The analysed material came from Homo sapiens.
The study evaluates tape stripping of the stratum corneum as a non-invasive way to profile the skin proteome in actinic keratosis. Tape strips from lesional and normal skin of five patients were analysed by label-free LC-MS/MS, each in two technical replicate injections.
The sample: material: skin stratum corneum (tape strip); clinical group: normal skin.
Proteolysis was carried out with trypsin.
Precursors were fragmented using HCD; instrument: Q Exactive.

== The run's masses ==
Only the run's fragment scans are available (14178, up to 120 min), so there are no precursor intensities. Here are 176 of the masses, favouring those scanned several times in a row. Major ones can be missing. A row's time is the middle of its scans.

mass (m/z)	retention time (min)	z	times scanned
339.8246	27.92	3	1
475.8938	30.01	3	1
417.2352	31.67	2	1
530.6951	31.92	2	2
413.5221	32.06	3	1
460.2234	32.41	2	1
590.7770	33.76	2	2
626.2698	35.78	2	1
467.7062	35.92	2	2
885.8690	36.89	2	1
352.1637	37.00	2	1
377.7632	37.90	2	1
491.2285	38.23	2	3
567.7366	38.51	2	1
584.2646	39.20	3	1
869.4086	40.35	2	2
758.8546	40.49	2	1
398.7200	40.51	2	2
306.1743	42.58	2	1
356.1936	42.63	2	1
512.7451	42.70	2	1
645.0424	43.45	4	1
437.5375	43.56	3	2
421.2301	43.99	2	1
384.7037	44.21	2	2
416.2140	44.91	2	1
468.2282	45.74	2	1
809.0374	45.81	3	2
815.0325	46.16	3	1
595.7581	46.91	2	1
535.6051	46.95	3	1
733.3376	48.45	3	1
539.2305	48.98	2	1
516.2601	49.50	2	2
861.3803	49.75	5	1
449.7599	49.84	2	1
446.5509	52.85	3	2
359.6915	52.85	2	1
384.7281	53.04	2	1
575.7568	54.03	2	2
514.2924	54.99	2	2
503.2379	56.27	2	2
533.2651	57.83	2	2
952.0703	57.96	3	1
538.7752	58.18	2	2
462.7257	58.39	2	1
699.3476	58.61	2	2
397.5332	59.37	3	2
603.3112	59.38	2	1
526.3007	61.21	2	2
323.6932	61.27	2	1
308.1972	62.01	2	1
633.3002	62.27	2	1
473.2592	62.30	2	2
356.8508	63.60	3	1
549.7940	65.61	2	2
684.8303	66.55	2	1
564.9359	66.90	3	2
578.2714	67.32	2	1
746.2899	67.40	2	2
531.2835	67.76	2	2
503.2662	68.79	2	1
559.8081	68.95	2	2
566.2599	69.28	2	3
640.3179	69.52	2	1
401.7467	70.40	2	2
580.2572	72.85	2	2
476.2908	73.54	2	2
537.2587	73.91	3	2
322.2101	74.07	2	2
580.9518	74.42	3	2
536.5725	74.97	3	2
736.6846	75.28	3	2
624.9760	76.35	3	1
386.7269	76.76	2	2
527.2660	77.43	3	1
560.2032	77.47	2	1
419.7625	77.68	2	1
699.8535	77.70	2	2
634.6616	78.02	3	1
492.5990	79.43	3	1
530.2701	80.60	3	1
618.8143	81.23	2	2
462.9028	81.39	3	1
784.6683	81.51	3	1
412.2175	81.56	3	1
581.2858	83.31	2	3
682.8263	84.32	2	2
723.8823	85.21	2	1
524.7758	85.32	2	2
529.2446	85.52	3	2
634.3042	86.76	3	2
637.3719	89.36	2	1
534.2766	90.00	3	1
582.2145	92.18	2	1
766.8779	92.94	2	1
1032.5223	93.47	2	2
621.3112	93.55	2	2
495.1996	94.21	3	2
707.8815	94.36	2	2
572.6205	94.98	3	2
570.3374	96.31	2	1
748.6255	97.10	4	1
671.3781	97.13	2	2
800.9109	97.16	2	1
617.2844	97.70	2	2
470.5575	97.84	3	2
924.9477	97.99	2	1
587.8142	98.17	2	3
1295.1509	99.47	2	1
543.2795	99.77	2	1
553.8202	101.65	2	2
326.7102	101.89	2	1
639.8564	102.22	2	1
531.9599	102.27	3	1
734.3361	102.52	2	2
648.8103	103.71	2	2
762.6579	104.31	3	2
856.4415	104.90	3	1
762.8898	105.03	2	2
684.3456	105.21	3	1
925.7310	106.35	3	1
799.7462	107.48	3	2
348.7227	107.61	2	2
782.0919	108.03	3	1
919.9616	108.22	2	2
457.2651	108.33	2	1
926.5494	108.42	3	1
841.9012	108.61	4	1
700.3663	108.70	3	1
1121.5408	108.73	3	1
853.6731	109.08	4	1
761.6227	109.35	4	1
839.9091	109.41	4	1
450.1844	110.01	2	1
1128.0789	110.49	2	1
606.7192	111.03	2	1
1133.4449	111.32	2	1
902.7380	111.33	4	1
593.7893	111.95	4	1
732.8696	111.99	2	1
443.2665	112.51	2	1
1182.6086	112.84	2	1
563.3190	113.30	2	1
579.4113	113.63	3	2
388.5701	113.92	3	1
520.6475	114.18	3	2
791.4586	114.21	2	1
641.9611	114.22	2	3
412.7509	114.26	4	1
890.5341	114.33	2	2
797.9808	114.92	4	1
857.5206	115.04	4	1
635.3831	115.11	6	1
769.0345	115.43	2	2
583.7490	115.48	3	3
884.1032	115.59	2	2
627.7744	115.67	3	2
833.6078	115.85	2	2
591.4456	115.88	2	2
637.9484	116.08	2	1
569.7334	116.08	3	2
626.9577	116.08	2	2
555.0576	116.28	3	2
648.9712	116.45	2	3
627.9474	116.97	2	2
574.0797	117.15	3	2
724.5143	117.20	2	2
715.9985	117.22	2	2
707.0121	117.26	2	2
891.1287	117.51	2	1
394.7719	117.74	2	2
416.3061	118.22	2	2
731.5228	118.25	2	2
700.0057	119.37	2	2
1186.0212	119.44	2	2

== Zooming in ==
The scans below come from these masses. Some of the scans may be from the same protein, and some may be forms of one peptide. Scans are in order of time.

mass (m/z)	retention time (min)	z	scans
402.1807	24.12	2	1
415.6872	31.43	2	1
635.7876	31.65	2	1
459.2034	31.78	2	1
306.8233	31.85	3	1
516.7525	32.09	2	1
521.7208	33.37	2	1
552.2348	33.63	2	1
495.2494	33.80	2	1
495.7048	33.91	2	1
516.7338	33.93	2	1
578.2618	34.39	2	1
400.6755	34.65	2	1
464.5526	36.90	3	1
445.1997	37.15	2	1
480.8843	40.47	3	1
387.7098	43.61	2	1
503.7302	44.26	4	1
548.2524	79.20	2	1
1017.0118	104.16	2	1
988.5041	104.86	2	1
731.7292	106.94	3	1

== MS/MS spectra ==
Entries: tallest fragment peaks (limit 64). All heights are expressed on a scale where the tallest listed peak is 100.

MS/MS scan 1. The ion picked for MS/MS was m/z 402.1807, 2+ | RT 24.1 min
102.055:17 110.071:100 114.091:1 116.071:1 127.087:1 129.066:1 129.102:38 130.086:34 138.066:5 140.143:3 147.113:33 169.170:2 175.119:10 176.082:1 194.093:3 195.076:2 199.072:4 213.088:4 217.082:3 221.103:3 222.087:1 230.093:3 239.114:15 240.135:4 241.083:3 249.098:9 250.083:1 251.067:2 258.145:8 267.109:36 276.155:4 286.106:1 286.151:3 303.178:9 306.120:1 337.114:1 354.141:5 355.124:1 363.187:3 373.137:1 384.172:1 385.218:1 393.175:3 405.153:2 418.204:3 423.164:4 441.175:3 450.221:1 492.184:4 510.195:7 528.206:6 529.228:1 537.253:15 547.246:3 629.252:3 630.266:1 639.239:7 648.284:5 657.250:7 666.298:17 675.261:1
Annotation: 102.06 = E immonium, 110.07 = H immonium, 129.10 = y1-H2O, 130.09 = y1-NH3, 147.11 = y1, 199.07 = ES-H2O internal, 217.08 = ES internal, 239.11 = a2, 249.10 = b2-H2O, 258.15 = y2-H2O, 267.11 = b2, 276.16 = y2, 354.14 = b3, 363.19 = y3, 393.18 = precursor-H2O²⁺, 423.16 = b4-H2O, 441.18 = b4, 450.22 = y4, 510.20 = b5-H2O, 528.21 = b5, 537.25 = y5, 629.25 = a6, 639.24 = b6-H2O, 648.28 = y6-H2O, 657.25 = b6, 666.30 = y6
Leading candidate: HESSSEK, probability 99%
From: Filaggrin (FLG, P20930)

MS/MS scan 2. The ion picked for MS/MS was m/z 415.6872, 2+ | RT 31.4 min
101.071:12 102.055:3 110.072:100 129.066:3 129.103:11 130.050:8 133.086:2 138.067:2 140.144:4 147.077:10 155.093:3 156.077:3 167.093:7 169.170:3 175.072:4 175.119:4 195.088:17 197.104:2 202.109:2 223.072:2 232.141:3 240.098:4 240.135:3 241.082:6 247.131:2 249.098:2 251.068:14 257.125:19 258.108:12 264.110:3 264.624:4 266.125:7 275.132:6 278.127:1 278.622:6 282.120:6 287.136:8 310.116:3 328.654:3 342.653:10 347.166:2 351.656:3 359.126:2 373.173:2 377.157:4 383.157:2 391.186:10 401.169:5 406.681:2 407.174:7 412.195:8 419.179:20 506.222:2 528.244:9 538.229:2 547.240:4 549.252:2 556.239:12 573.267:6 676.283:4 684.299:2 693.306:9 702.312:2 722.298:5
Annotation: 101.07 = Q immonium, 110.07 = H immonium, 129.07 = y1-H2O, 130.05 = y1-NH3, 147.08 = y1, 167.09 = a2, 195.09 = b2, 257.13 = y2-H2O, 258.11 = y2-NH3, 264.11 = b3-H2O, 266.13 = HQ internal, 275.13 = y2, 278.62 = b5²⁺, 282.12 = b3, 342.65 = b6²⁺, 391.19 = a4, 401.17 = b4-H2O, 406.68 = precursor-H2O²⁺, 407.17 = precursor-NH3²⁺, 412.20 = y3, 419.18 = b4, 528.24 = a5, 538.23 = b5-H2O, 549.25 = y4, 556.24 = b5, 676.28 = y6-NH3, 684.30 = b6, 693.31 = y6
Leading candidate: HGSHHQQ, probability 99%
From: Filaggrin (FLG, P20930)

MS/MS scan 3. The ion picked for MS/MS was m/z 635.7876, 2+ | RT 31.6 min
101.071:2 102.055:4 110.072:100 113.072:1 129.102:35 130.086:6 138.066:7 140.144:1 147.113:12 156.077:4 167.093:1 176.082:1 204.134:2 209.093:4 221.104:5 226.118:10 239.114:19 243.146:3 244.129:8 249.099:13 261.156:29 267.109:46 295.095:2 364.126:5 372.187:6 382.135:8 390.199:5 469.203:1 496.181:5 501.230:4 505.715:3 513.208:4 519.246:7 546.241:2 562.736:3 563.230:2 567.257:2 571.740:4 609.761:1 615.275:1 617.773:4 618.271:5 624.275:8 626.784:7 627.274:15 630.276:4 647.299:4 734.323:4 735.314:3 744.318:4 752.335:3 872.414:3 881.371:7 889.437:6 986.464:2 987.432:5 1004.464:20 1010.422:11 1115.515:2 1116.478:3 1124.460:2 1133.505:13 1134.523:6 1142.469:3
Annotation: 101.07 = Q immonium, 102.06 = E immonium, 110.07 = H immonium, 129.10 = y1-H2O, 130.09 = y1-NH3, 147.11 = y1, 239.11 = a2, 243.15 = y2-H2O, 244.13 = y2-NH3, 249.10 = b2-H2O, 261.16 = y2, 267.11 = b2, 364.13 = b3-H2O, 372.19 = y3-H2O, 382.14 = b3, 390.20 = y3, 496.18 = b4, 501.23 = y4-H2O, 505.72 = b8²⁺, 519.25 = y4, 562.74 = b9²⁺, 567.26 = y9²⁺, 624.28 = b5, 626.78 = precursor-H2O²⁺, 627.27 = precursor-NH3²⁺, 630.28 = y5-NH3, 647.30 = y5, 734.32 = b6-H2O, 752.34 = b6, 872.41 = y7-NH3, 881.37 = b7, 889.44 = y7, 986.46 = y8-H2O, 987.43 = y8-NH3, 1004.46 = y8, 1010.42 = b8, 1116.48 = y9-NH3, 1124.46 = b9, 1133.51 = y9
Leading candidate: HEDNKQEENK, probability 99%
From: Filaggrin (FLG, P20930)

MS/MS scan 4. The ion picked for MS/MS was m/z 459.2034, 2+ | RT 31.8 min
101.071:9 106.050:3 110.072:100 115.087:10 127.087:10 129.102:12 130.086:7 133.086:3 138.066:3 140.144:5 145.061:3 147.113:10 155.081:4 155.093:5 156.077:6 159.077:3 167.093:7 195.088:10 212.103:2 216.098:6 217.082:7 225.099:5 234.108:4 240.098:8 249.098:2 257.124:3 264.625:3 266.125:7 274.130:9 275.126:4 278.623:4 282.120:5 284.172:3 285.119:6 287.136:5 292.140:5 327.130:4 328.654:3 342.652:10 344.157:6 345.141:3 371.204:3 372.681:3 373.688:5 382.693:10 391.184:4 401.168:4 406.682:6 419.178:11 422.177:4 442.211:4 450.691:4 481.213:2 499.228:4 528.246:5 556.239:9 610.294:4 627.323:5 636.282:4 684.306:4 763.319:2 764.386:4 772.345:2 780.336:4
Compared with scan 2, the neutral mass is about 87.03 Da heavier. Recurring here: that scan's b2, b3, b4, b5, b5²⁺ and b6²⁺. Shifted by that mass: scan 2's y1 to 234.11 (y2 here), y3 to 499.23 (y4 here), y4 to 636.28 (y5 here), y6 to 780.34 (y7 here).
Annotation: 101.07 = Q immonium, 106.05 = y1, 110.07 = H immonium, 145.06 = GS internal, 167.09 = a2, 195.09 = b2, 216.10 = y2-H2O, 217.08 = y2-NH3, 225.10 = SH internal, 234.11 = y2, 257.12 = QQ internal, 266.13 = HQ internal, 275.13 = HH internal, 278.62 = b5²⁺, 282.12 = b3, 342.65 = b6²⁺, 344.16 = y3-H2O, 345.14 = y3-NH3, 391.18 = a4, 401.17 = b4-H2O, 406.68 = b7²⁺, 419.18 = b4, 450.69 = precursor-NH3²⁺, 481.21 = y4-H2O, 499.23 = y4, 528.25 = a5, 556.24 = b5, 636.28 = y5, 763.32 = y7-NH3, 780.34 = y7
Leading candidate: HGSHHQQS, probability 99%
From: Filaggrin (FLG, P20930)

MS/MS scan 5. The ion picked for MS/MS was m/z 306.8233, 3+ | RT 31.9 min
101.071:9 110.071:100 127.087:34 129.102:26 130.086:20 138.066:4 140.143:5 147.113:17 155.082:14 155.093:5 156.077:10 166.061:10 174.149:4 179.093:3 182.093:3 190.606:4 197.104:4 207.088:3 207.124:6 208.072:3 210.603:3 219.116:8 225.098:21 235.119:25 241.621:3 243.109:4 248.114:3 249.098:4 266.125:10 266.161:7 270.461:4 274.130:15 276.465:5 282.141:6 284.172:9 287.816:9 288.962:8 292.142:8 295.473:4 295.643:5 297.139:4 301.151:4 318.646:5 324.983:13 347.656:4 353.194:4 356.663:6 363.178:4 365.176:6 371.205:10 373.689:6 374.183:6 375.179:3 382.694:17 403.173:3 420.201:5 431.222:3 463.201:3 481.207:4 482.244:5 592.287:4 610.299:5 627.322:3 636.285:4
Annotation: 101.07 = Q immonium, 110.07 = H immonium, 127.09 = a2, 129.10 = y1-H2O, 130.09 = y1-NH3, 147.11 = y1, 155.08 = b2, 197.10 = SH-CO internal, 207.09 = SH-H2O internal, 207.12 = PH-CO internal, 210.60 = b4²⁺, 225.10 = SH internal, 235.12 = PH internal, 241.62 = y4-NH3²⁺, 266.13 = HQ internal, 266.16 = y2-H2O, 274.13 = b3-H2O, 284.17 = y2, 287.82 = y7³⁺, 292.14 = b3, 301.15 = precursor-NH3³⁺, 353.19 = y3-H2O, 363.18 = PHQ internal, 371.21 = y3, 373.69 = y6-H2O²⁺, 374.18 = y6-NH3²⁺, 382.69 = y6²⁺, 403.17 = b4-NH3, 420.20 = b4, 431.22 = y7²⁺, 610.30 = y5-NH3, 627.32 = y5
Leading candidate: GPHQQSHK, probability 99%
From: Filaggrin (FLG, P20930)

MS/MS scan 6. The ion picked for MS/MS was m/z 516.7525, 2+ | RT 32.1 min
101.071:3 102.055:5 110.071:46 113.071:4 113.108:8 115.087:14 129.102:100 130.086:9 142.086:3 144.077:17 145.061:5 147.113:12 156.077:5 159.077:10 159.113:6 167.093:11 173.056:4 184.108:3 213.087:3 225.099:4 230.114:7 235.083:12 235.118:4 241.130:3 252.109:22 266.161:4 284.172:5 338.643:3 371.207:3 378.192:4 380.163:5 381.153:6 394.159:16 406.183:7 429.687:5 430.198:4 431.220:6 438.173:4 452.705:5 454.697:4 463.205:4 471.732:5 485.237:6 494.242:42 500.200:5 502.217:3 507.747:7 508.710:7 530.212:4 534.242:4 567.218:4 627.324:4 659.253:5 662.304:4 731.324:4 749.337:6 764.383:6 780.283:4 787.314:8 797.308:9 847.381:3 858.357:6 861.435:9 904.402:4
Against scan 5, the neutral mass is about 114.04 Da heavier. The peaks in common include that scan's y1, y2, y3, y5 and y7²⁺. Shifted by that mass: that scan's b3 to 406.18 (b4 here), b4 to 534.24 (b5 here).
Annotation: 101.07 = Q immonium, 110.07 = H immonium, 129.10 = y1-H2O, 130.09 = y1-NH3, 144.08 = a2, 147.11 = y1, 241.13 = a3, 266.16 = y2-H2O, 284.17 = y2, 371.21 = y3, 378.19 = a4, 406.18 = b4, 431.22 = y7²⁺, 507.75 = precursor-H2O²⁺, 534.24 = b5, 627.32 = y5, 662.30 = b6, 731.32 = b7-H2O, 749.34 = b7, 764.38 = y6, 861.44 = y7
Leading candidate: (+43.01)-AGPHQQSHK, probability 75%
From: Filaggrin (FLG, P20930), if the peptide is right

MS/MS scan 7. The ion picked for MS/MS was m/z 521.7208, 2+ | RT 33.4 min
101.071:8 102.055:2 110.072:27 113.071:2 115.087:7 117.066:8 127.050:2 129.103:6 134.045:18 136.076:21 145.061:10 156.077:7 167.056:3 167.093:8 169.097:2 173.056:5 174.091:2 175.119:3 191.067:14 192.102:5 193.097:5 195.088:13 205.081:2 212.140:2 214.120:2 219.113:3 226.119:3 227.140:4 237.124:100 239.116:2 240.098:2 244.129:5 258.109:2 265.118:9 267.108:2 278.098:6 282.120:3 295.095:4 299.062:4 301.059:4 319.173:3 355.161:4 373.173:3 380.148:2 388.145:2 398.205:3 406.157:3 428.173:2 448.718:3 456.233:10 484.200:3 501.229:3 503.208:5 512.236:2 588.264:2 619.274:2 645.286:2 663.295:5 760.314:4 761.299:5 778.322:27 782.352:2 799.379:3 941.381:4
Annotation: 101.07 = Q immonium, 102.06 = E immonium, 117.07 = SG-CO internal, 127.05 = SG-H2O internal, 134.05 = y1, 136.08 = Y immonium, 145.06 = SG internal, 173.06 = y2-H2O, 191.07 = y2, 237.12 = a2, 240.10 = EQ-H2O internal, 244.13 = DK internal, 258.11 = EQ internal, 265.12 = b2, 278.10 = y3, 355.16 = DKE-H2O internal, 373.17 = DKE internal, 380.15 = b3, 388.15 = y4-H2O, 406.16 = y4, 501.23 = DKEQ internal, 619.27 = b5-H2O, 645.29 = y6-H2O, 663.30 = y6, 760.31 = y7-H2O, 761.30 = y7-NH3, 778.32 = y7, 941.38 = y8
Leading candidate: TYDKEQSGD, probability 99%
From: Filaggrin (FLG, P20930)

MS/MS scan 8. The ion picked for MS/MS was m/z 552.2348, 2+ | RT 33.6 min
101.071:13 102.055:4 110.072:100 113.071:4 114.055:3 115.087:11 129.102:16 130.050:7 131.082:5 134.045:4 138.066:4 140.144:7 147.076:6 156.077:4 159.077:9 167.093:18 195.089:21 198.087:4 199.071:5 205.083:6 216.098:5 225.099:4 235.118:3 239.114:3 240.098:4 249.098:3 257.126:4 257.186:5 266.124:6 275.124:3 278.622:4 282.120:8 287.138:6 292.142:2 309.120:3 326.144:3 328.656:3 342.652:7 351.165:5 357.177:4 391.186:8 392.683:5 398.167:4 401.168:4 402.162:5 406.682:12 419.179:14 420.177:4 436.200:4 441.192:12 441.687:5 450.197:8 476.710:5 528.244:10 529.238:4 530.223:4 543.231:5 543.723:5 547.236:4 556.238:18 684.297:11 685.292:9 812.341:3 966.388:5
Against scan 4, the neutral mass is about 186.06 Da heavier. Recurring here: that scan's b2, b3, b4, b5, b5²⁺, b6²⁺ and b7²⁺. Moved by the same mass: scan 4's y2 to 420.18 (y4 here), y4 to 685.29 (y6 here).
Annotation: 101.07 = Q immonium, 110.07 = H immonium, 131.08 = SA-CO internal, 134.05 = y1, 159.08 = SA internal, 167.09 = a2, 195.09 = b2, 198.09 = QS-H2O internal, 205.08 = y2, 216.10 = QS internal, 225.10 = SH internal, 257.13 = QQ internal, 266.12 = HQ internal, 275.12 = HH internal, 278.62 = b5²⁺, 282.12 = b3, 287.14 = QSA internal, 342.65 = b6²⁺, 391.19 = a4, 398.17 = b7-NH3²⁺, 401.17 = b4-H2O, 402.16 = y4-H2O, 406.68 = b7²⁺, 419.18 = b4, 420.18 = y4, 441.19 = b8-H2O²⁺, 441.69 = b8-NH3²⁺, 450.20 = b8²⁺, 476.71 = b9-H2O²⁺, 528.24 = a5, 530.22 = y5-H2O, 543.23 = precursor-H2O²⁺, 543.72 = precursor-NH3²⁺, 556.24 = b5, 684.30 = b6, 685.29 = y6
Leading candidate: HGSHHQQSAD, probability 99%
From: Filaggrin (FLG, P20930)

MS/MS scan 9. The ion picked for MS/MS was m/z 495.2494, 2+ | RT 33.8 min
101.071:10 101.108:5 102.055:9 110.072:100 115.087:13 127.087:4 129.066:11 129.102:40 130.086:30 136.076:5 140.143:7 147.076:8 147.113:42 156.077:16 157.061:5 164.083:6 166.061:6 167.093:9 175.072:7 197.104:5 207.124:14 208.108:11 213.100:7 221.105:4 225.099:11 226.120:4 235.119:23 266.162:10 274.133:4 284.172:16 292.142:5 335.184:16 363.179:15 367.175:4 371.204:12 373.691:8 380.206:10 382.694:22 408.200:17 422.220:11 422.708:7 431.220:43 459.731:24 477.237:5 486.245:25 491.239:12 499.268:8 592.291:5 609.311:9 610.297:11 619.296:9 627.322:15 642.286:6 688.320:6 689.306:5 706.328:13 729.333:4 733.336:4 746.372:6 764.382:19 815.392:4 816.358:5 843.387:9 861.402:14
Compared with scan 5, the neutral mass is about 71.04 Da heavier. The peaks in common include that scan's y1, y2, y3, y5, y6²⁺ and y7²⁺. Moved by the same mass: that scan's b2 to 226.12 (b3 here), b3 to 363.18 (b4 here), b4 to 491.24 (b5 here).
Annotation: 101.07 = a2, 101.11 = K immonium, 110.07 = H immonium, 129.07 = b2, 129.10 = y1-H2O, 130.09 = y1-NH3, 147.11 = y1, 197.10 = SH-CO internal, 207.12 = PH-CO internal, 208.11 = b3-H2O, 225.10 = SH internal, 226.12 = b3, 235.12 = PH internal, 266.16 = y2-H2O, 284.17 = y2, 292.14 = GPH internal, 335.18 = a4, 363.18 = b4, 371.20 = y3, 373.69 = y6-H2O²⁺, 382.69 = y6²⁺, 422.22 = y7-H2O²⁺, 422.71 = y7-NH3²⁺, 431.22 = y7²⁺, 459.73 = y8²⁺, 486.25 = precursor-H2O²⁺, 491.24 = b5, 499.27 = y4, 609.31 = y5-H2O, 610.30 = y5-NH3, 619.30 = b6, 627.32 = y5, 688.32 = b7-H2O, 689.31 = b7-NH3, 706.33 = b7, 746.37 = y6-H2O, 764.38 = y6, 815.39 = a8, 843.39 = b8
Leading candidate: AGPHQQSHK, probability 99%
From: Filaggrin (FLG, P20930)

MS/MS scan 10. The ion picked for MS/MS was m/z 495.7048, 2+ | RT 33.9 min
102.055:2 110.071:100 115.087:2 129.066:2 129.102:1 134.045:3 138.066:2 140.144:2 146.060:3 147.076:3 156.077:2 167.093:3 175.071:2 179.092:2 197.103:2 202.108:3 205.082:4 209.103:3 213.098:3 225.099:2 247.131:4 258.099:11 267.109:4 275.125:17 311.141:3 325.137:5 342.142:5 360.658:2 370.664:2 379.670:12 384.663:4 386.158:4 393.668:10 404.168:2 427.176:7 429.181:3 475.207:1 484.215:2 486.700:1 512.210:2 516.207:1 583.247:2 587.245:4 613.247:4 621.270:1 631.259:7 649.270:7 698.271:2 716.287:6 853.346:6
Annotation: 102.06 = E immonium, 110.07 = H immonium, 134.05 = y1, 147.08 = SS-CO internal, 175.07 = SS internal, 197.10 = SH-CO internal, 205.08 = y2, 209.10 = HA internal, 225.10 = SH internal, 247.13 = a2, 267.11 = HE internal, 275.13 = b2, 325.14 = b6²⁺, 342.14 = y3, 384.66 = b7-H2O²⁺, 386.16 = b3-H2O, 393.67 = b7²⁺, 404.17 = b3, 427.18 = y8²⁺, 475.21 = b4, 486.70 = precursor-H2O²⁺, 516.21 = y5, 587.25 = y6, 621.27 = a6, 631.26 = b6-H2O, 649.27 = b6, 698.27 = y7-H2O, 716.29 = y7, 853.35 = y8
Leading candidate: HHEASSHAD, probability 99%
From: Filaggrin (FLG, P20930)

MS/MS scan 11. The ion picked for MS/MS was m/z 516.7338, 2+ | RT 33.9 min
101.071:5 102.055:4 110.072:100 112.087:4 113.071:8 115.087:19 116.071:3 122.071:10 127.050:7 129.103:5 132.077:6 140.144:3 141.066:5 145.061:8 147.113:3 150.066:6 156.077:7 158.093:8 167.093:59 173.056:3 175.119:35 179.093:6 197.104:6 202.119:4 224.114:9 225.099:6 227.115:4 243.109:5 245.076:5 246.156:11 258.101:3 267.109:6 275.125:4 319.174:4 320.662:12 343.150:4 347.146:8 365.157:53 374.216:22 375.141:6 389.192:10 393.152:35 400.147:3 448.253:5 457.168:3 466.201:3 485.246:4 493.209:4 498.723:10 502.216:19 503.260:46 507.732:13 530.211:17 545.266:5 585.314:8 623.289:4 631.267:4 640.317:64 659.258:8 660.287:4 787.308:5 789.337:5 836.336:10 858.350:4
Annotation: 101.07 = Q immonium, 102.06 = E immonium, 110.07 = H immonium, 112.09 = R-NH3 immonium, 127.05 = GS-H2O internal, 141.07 = a2, 145.06 = GS internal, 158.09 = y1-NH3, 175.12 = y1, 197.10 = SH-CO internal, 225.10 = SH internal, 246.16 = y2, 267.11 = HE internal, 275.13 = HH internal, 320.66 = y5²⁺, 365.16 = a4, 374.22 = y3, 375.14 = b4-H2O, 389.19 = y6²⁺, 393.15 = b4, 485.25 = y4-H2O, 502.22 = a5, 503.26 = y4, 507.73 = precursor-H2O²⁺, 530.21 = b5, 623.29 = y5-NH3, 640.32 = y5, 659.26 = b6, 787.31 = b7, 858.35 = b8
Leading candidate: (-17.03)-QGSHHEQAR, probability 99%
From: Filaggrin (FLG, P20930)

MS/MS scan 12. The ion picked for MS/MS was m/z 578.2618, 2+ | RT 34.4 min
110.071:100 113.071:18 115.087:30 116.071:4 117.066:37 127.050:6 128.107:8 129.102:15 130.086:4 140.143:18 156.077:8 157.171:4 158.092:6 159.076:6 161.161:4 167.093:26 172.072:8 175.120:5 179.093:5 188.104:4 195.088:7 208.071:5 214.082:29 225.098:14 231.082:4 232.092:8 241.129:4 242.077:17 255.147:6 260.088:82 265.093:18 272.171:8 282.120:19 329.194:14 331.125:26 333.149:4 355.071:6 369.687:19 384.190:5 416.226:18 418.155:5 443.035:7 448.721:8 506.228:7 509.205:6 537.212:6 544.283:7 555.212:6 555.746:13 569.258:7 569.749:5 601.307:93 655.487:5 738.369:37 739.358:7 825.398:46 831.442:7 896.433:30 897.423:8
Annotation: 110.07 = H immonium, 117.07 = a1, 158.09 = y1-NH3, 159.08 = AS internal, 167.09 = HG-CO internal, 175.12 = y1, 195.09 = HG internal, 225.10 = SH internal, 232.09 = a2, 242.08 = b2-H2O, 255.15 = y2-NH3, 260.09 = b2, 272.17 = y2, 282.12 = SHG internal, 329.19 = y3, 331.13 = b3, 369.69 = y7²⁺, 416.23 = y4, 418.16 = b4, 448.72 = y9²⁺, 506.23 = y10²⁺, 537.21 = b5-H2O, 544.28 = y5, 555.21 = b5, 569.26 = precursor-H2O²⁺, 569.75 = precursor-NH3²⁺, 601.31 = y6, 738.37 = y7, 825.40 = y8, 896.43 = y9
Leading candidate: (+57.02)-SDASHGQSGPR, probability 90%
From: Filaggrin (FLG, P20930)

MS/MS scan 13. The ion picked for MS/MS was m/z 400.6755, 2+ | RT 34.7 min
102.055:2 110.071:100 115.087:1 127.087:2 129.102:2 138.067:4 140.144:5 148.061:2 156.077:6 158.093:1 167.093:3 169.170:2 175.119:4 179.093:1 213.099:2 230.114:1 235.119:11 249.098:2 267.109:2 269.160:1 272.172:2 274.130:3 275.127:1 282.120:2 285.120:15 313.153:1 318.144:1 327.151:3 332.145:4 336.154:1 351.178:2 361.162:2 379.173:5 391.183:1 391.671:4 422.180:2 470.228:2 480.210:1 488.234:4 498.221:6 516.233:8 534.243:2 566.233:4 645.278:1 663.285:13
Annotation: 102.06 = E immonium, 110.07 = H immonium, 148.06 = y1, 235.12 = b2, 267.11 = y2-H2O, 274.13 = b3-H2O, 275.13 = HH internal, 282.12 = GSH internal, 285.12 = y2, 318.14 = b6-H2O²⁺, 327.15 = b6²⁺, 332.15 = y6²⁺, 351.18 = a4, 361.16 = b4-H2O, 379.17 = b4, 391.67 = precursor-H2O²⁺, 422.18 = y3, 488.23 = a5, 498.22 = b5-H2O, 516.23 = b5, 566.23 = y5, 645.28 = y6-H2O, 663.29 = y6
Leading candidate: HPGSHHE, probability 95%
From: Filaggrin (FLG, P20930)

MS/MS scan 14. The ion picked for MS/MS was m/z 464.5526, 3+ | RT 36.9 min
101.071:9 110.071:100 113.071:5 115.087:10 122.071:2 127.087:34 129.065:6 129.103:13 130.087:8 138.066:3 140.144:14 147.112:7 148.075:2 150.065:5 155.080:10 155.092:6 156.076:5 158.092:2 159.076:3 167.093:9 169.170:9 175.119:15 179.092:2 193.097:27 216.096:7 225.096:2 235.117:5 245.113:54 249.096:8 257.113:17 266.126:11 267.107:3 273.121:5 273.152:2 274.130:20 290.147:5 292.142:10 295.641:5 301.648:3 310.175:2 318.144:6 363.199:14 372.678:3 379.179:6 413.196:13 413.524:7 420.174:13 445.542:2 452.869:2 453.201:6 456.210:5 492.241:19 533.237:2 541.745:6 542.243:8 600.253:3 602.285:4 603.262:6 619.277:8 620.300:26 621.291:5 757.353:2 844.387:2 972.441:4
Annotation: 101.07 = Q immonium, 110.07 = H immonium, 127.09 = a2, 155.08 = b2, 158.09 = y1-NH3, 175.12 = y1, 216.10 = QS internal, 225.10 = SH internal, 235.12 = PH internal, 274.13 = b3-H2O, 292.14 = b3, 301.65 = y5-H2O²⁺, 318.14 = b6²⁺, 363.20 = y3, 379.18 = y6²⁺, 445.54 = y11³⁺, 492.24 = y4, 541.75 = y9-H2O²⁺, 542.24 = y9-NH3²⁺, 600.25 = b11-H2O²⁺, 602.29 = y5-H2O, 603.26 = y5-NH3, 619.28 = y10²⁺, 620.30 = y5, 757.35 = y6, 844.39 = y7, 972.44 = y8
Leading candidate: GPHQQSHQESTR, probability 99%
From: Filaggrin (FLG, P20930)

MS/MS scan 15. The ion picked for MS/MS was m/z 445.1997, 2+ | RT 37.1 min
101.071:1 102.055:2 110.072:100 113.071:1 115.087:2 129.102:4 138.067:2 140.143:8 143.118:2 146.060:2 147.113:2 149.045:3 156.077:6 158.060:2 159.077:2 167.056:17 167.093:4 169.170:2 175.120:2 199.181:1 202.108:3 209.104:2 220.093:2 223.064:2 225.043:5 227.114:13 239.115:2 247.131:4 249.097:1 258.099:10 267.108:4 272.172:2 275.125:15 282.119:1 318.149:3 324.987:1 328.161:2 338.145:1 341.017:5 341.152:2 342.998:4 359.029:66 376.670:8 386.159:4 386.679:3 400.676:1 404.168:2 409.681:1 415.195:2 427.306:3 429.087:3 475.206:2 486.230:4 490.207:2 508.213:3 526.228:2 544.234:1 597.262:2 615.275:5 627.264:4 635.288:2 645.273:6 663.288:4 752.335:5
Annotation: 102.06 = E immonium, 110.07 = H immonium, 159.08 = AS internal, 209.10 = y2-H2O, 227.11 = y2, 239.12 = TH internal, 247.13 = a2, 249.10 = HE-H2O internal, 267.11 = HE internal, 275.13 = b2, 328.16 = y3, 338.15 = HEA internal, 376.67 = y7²⁺, 386.16 = b3-H2O, 400.68 = b7²⁺, 404.17 = b3, 415.20 = y4, 475.21 = b4, 486.23 = y5, 597.26 = y6-H2O, 615.28 = y6, 635.29 = a6, 645.27 = b6-H2O, 663.29 = b6, 752.34 = y7
Leading candidate: HHEASTHA, probability 99%
From: Filaggrin (FLG, P20930)

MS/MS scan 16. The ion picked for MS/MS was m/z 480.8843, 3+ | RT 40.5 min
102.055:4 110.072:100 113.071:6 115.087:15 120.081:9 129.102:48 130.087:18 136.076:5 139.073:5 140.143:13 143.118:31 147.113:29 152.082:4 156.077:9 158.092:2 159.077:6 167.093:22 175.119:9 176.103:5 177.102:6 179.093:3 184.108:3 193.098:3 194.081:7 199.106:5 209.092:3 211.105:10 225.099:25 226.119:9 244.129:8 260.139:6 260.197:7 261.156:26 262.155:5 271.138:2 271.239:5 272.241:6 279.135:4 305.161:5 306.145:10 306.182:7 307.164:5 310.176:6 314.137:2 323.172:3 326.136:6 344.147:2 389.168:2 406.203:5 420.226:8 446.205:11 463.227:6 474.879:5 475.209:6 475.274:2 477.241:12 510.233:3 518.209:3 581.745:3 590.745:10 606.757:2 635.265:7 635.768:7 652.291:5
Annotation: 102.06 = E immonium, 110.07 = H immonium, 129.10 = y1-H2O, 130.09 = y1-NH3, 147.11 = y1, 225.10 = b2, 244.13 = y2-NH3, 261.16 = y2, 344.15 = b3-H2O, 474.88 = precursor-H2O³⁺, 475.21 = precursor-NH3³⁺, 581.75 = b9-H2O²⁺, 590.75 = b9²⁺, 652.29 = y10²⁺
Leading candidate: HSHHDKH(+57.02)EDNK, probability 15%; else HSHH(+57.02)DKHEDNK, probability 15%
Positional isomers that this scan does not fully resolve.
From: Filaggrin (FLG, P20930), if the peptide is right

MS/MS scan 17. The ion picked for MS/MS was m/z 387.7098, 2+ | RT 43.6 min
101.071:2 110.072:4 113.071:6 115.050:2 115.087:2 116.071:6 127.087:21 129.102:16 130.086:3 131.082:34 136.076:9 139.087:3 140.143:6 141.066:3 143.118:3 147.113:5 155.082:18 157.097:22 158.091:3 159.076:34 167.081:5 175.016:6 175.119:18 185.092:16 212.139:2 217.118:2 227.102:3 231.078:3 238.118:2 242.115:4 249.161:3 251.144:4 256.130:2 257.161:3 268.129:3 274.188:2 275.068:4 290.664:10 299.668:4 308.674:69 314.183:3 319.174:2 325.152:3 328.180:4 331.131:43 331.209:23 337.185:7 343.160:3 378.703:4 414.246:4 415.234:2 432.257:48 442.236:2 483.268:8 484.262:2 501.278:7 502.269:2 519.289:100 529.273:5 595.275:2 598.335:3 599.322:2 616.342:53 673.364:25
Annotation: 127.09 = GP-CO internal, 129.10 = GV-CO internal, 131.08 = a2, 141.07 = b2-H2O, 155.08 = GP internal, 157.10 = GV internal, 158.09 = y1-NH3, 159.08 = b2, 167.08 = PS-H2O internal, 175.12 = y1, 185.09 = PS internal, 238.12 = b3-H2O, 242.12 = GPS internal, 251.14 = y5-H2O²⁺, 256.13 = b3, 257.16 = y2-NH3, 274.19 = y2, 299.67 = y6-H2O²⁺, 308.67 = y6²⁺, 314.18 = y3-NH3, 325.15 = b4-H2O, 328.18 = y7-H2O²⁺, 331.21 = y3, 337.19 = y7²⁺, 343.16 = b4, 378.70 = precursor-H2O²⁺, 414.25 = y4-H2O, 415.23 = y4-NH3, 432.26 = y4, 501.28 = y5-H2O, 519.29 = y5, 598.34 = y6-H2O, 616.34 = y6, 673.36 = y7
Leading candidate: TGPSTGVR, probability 99%
From: Filaggrin (FLG, P20930)

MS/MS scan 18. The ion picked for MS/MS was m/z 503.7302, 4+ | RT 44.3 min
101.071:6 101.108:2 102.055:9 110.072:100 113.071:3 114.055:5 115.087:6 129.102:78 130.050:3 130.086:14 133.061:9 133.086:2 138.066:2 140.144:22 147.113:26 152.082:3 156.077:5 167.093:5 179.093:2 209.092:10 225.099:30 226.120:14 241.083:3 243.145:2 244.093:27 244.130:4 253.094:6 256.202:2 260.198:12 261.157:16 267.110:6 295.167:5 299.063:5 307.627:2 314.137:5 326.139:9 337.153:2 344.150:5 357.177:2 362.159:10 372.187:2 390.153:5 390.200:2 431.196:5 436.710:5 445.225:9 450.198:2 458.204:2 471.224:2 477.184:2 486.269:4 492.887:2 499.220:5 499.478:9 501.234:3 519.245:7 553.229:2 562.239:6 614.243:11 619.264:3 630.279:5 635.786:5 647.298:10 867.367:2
Relative to scan 3, the neutral mass is about 741.33 Da heavier. Recurring here: scan 3's y1, y2, y3, y4 and y5.
Annotation: 101.07 = Q immonium, 101.11 = K immonium, 102.06 = E immonium, 110.07 = H immonium, 129.10 = y1-H2O, 130.09 = y1-NH3, 147.11 = y1, 225.10 = b2, 243.15 = y2-H2O, 244.09 = EN internal, 244.13 = y2-NH3, 253.09 = HD internal, 261.16 = y2, 267.11 = HE internal, 307.63 = b5²⁺, 344.15 = b3-H2O, 362.16 = b3, 372.19 = y3-H2O, 390.15 = HHD internal, 390.20 = y3, 431.20 = b7-H2O²⁺, 436.71 = y7-NH3²⁺, 445.23 = y7²⁺, 471.22 = a4, 477.18 = SHHD internal, 499.22 = b4, 499.48 = precursor-NH3⁴⁺, 501.23 = y4-H2O, 519.25 = y4, 553.23 = b9-H2O²⁺, 562.24 = b9²⁺, 614.24 = b5, 619.26 = b10²⁺, 630.28 = y5-NH3, 635.79 = y10²⁺, 647.30 = y5, 867.37 = b14-H2O²⁺
Leading candidate: HSHHDKHEDNKQEENK, probability 99%
From: Filaggrin (FLG, P20930)

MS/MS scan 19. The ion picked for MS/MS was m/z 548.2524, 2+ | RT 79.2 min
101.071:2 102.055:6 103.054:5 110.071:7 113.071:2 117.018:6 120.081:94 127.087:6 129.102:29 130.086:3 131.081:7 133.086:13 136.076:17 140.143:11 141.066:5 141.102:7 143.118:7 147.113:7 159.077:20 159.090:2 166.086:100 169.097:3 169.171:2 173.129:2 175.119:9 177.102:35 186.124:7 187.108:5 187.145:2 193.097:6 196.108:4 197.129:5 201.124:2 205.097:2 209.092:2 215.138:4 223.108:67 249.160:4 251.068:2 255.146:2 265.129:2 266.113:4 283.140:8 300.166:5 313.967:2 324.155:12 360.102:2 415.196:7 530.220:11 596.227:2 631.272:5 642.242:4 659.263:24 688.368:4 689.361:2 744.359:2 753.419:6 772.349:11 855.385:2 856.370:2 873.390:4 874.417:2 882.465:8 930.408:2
Annotation: 102.06 = E immonium, 120.08 = F immonium, 131.08 = TG-CO internal, 141.07 = TG-H2O internal, 159.08 = TG internal, 166.09 = y1, 187.15 = LT-CO internal, 197.13 = LT-H2O internal, 205.10 = y2-H2O, 215.14 = LT internal, 223.11 = y2, 283.14 = b2-NH3, 300.17 = b2, 324.16 = y3, 360.10 = DDE internal, 415.20 = b3, 530.22 = b4, 631.27 = a5, 642.24 = b5-NH3, 659.26 = b5, 772.35 = b6, 855.39 = b7-H2O, 856.37 = b7-NH3, 873.39 = b7, 930.41 = b8
Leading candidate: (+57.02)-NKDDELTGF, probability 60%; else NK(+57.02)DDELTGF, probability 10%
Positional isomers that this scan does not fully resolve.
From: Cystatin-A (CSTA, P01040), if the peptide is right

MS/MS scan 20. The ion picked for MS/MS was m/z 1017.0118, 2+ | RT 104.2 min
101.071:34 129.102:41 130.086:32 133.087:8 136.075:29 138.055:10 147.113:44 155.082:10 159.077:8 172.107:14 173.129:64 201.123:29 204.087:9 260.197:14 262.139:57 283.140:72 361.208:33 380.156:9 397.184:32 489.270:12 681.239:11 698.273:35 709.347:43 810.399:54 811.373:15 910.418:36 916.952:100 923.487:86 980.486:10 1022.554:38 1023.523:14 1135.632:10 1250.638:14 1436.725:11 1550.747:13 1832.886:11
Annotation: 101.07 = Q immonium, 129.10 = y1-H2O, 130.09 = y1-NH3, 136.08 = Y immonium, 147.11 = y1, 155.08 = PG internal, 159.08 = TG internal, 173.13 = a2, 201.12 = b2, 262.14 = y2, 283.14 = PGQ internal, 361.21 = y3, 397.18 = PGQN internal, 489.27 = y4, 698.27 = PGQNE(+57.02)D internal, 709.35 = y6, 810.40 = y7, 916.95 = y16²⁺, 923.49 = y8, 1022.55 = y9, 1135.63 = y10, 1250.64 = y11, 1436.73 = y12, 1550.75 = y13, 1832.89 = y16
Leading candidate: SLPGQNE(+57.02)DLVLTGYQVDK, probability 65%; else SLPGQNED(+57.02)LVLTGYQVDK, probability 25%
Positional isomers that this scan does not fully resolve.
From: Cystatin-A (CSTA, P01040)

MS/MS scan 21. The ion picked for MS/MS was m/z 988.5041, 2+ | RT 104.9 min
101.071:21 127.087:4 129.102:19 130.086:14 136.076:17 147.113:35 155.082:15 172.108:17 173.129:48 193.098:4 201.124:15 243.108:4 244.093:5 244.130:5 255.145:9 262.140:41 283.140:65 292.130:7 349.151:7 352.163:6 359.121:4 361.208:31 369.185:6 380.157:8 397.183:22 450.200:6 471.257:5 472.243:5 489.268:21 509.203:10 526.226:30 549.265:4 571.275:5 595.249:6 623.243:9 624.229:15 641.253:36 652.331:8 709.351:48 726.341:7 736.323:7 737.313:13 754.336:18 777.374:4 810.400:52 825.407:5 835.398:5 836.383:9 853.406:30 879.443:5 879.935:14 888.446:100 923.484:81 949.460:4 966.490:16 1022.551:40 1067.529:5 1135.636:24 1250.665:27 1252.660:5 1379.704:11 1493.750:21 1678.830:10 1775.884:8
Annotation: 101.07 = Q immonium, 127.09 = PG-CO internal, 129.10 = y1-H2O, 130.09 = y1-NH3, 136.08 = Y immonium, 147.11 = y1, 155.08 = PG internal, 173.13 = a2, 201.12 = b2, 243.11 = QN internal, 244.09 = NE internal, 244.13 = y2-H2O, 262.14 = y2, 283.14 = PGQ internal, 292.13 = YQ internal, 349.15 = GYQ internal, 359.12 = NED internal, 361.21 = y3, 397.18 = PGQN internal, 450.20 = TGYQ internal, 471.26 = y4-H2O, 472.24 = y4-NH3, 489.27 = y4, 526.23 = PGQNE internal, 641.25 = PGQNED internal, 652.33 = y5, 709.35 = y6, 726.34 = b7, 810.40 = y7, 879.44 = y16-H2O²⁺, 879.94 = y16-NH3²⁺, 888.45 = y16²⁺, 923.48 = y8, 1022.55 = y9, 1135.64 = y10, 1250.67 = y11, 1379.70 = y12, 1493.75 = y13, 1678.83 = y15, 1775.88 = y16
Leading candidate: SLPGQNEDLVLTGYQVDK, probability 99%
From: Cystatin-A (CSTA, P01040)

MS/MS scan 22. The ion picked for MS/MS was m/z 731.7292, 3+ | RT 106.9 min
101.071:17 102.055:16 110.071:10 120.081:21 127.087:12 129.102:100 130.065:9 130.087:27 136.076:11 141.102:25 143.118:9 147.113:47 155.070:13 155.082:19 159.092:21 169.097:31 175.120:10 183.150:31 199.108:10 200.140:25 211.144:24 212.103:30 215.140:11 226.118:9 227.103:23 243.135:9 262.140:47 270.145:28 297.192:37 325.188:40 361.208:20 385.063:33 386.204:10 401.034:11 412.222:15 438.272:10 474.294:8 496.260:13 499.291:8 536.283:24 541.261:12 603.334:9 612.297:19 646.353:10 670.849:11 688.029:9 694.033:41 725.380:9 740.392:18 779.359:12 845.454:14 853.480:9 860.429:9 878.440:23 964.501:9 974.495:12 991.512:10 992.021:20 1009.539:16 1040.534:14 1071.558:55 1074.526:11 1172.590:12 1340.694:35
Annotation: 102.06 = E immonium, 127.09 = PG-CO internal, 129.10 = y1-H2O, 130.09 = y1-NH3, 141.10 = PA-CO internal, 147.11 = y1, 155.08 = PG internal, 169.10 = PA internal, 183.15 = a2, 199.11 = TP internal, 200.14 = AK internal, 211.14 = b2, 212.10 = PGG internal, 215.14 = EI-CO internal, 227.10 = PE internal, 243.14 = EI internal, 262.14 = y2, 270.15 = PAT internal, 297.19 = a4, 325.19 = b4, 361.21 = y3, 438.27 = b5, 474.29 = y4, 536.28 = y9²⁺, 541.26 = PGGLSE internal, 603.33 = y5, 670.85 = y12²⁺, 694.03 = y20³⁺, 725.38 = b8, 845.45 = y7, 853.48 = b9, 860.43 = b17²⁺, 878.44 = y16²⁺, 974.50 = y8, 992.02 = y19²⁺, 1040.53 = y20²⁺, 1071.56 = y9, 1172.59 = y10, 1340.69 = y12
Leading candidate: IPGGLSEAKPATPEIQ(+0.98)EIVDK, probability 98%
From: Cystatin-A (CSTA, P01040)

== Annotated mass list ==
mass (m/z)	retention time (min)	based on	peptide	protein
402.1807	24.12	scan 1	HESSSEK	FLG
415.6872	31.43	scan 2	HGSHHQQ	FLG
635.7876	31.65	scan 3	HEDNKQEENK	FLG
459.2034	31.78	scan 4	HGSHHQQS	FLG
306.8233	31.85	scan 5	GPHQQSHK	FLG
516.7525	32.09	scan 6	(+43.01)-AGPHQQSHK (uncertain)	FLG, if the peptide is right
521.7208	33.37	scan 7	TYDKEQSGD	FLG
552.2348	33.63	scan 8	HGSHHQQSAD	FLG
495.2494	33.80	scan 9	AGPHQQSHK	FLG
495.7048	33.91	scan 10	HHEASSHAD	FLG
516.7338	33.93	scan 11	(-17.03)-QGSHHEQAR	FLG
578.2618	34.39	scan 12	(+57.02)-SDASHGQSGPR	FLG
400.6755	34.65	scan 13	HPGSHHE	FLG
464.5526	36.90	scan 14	GPHQQSHQESTR	FLG
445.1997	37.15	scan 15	HHEASTHA	FLG
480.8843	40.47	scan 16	HSHHDKH(+57.02)EDNK (only a guess)	FLG, if the peptide is right
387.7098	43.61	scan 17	TGPSTGVR	FLG
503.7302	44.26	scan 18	HSHHDKHEDNKQEENK	FLG
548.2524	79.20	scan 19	(+57.02)-NKDDELTGF (uncertain)	CSTA, if the peptide is right
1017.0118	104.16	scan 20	SLPGQNE(+57.02)DLVLTGYQVDK (site uncertain)	CSTA
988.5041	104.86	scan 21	SLPGQNEDLVLTGYQVDK	CSTA
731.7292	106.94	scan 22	IPGGLSEAKPATPEIQ(+0.98)EIVDK	CSTA

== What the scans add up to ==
- Scans 1, 2, 3, 4, 5, 7, 8, 9, 10, 11, 12, 13, 14, 15, 17 and 18: 16 peptides of Filaggrin (FLG, P20930). These scans cover residues 104-119, 152-158, 493-501, 810-817, 913-921, 1416-1424, 1528-1538, 1741-1752, 1956-1962, 2193-2201, 2330-2339 and 2858-2865 of its 4061 residues. Scans 6 and 16 may belong here too.
- Scans 20, 21 and 22: 2 peptides of Cystatin-A (CSTA, P01040). These scans cover residues 2-22 and 72-89 of its 98 residues. Scan 19 may belong here too.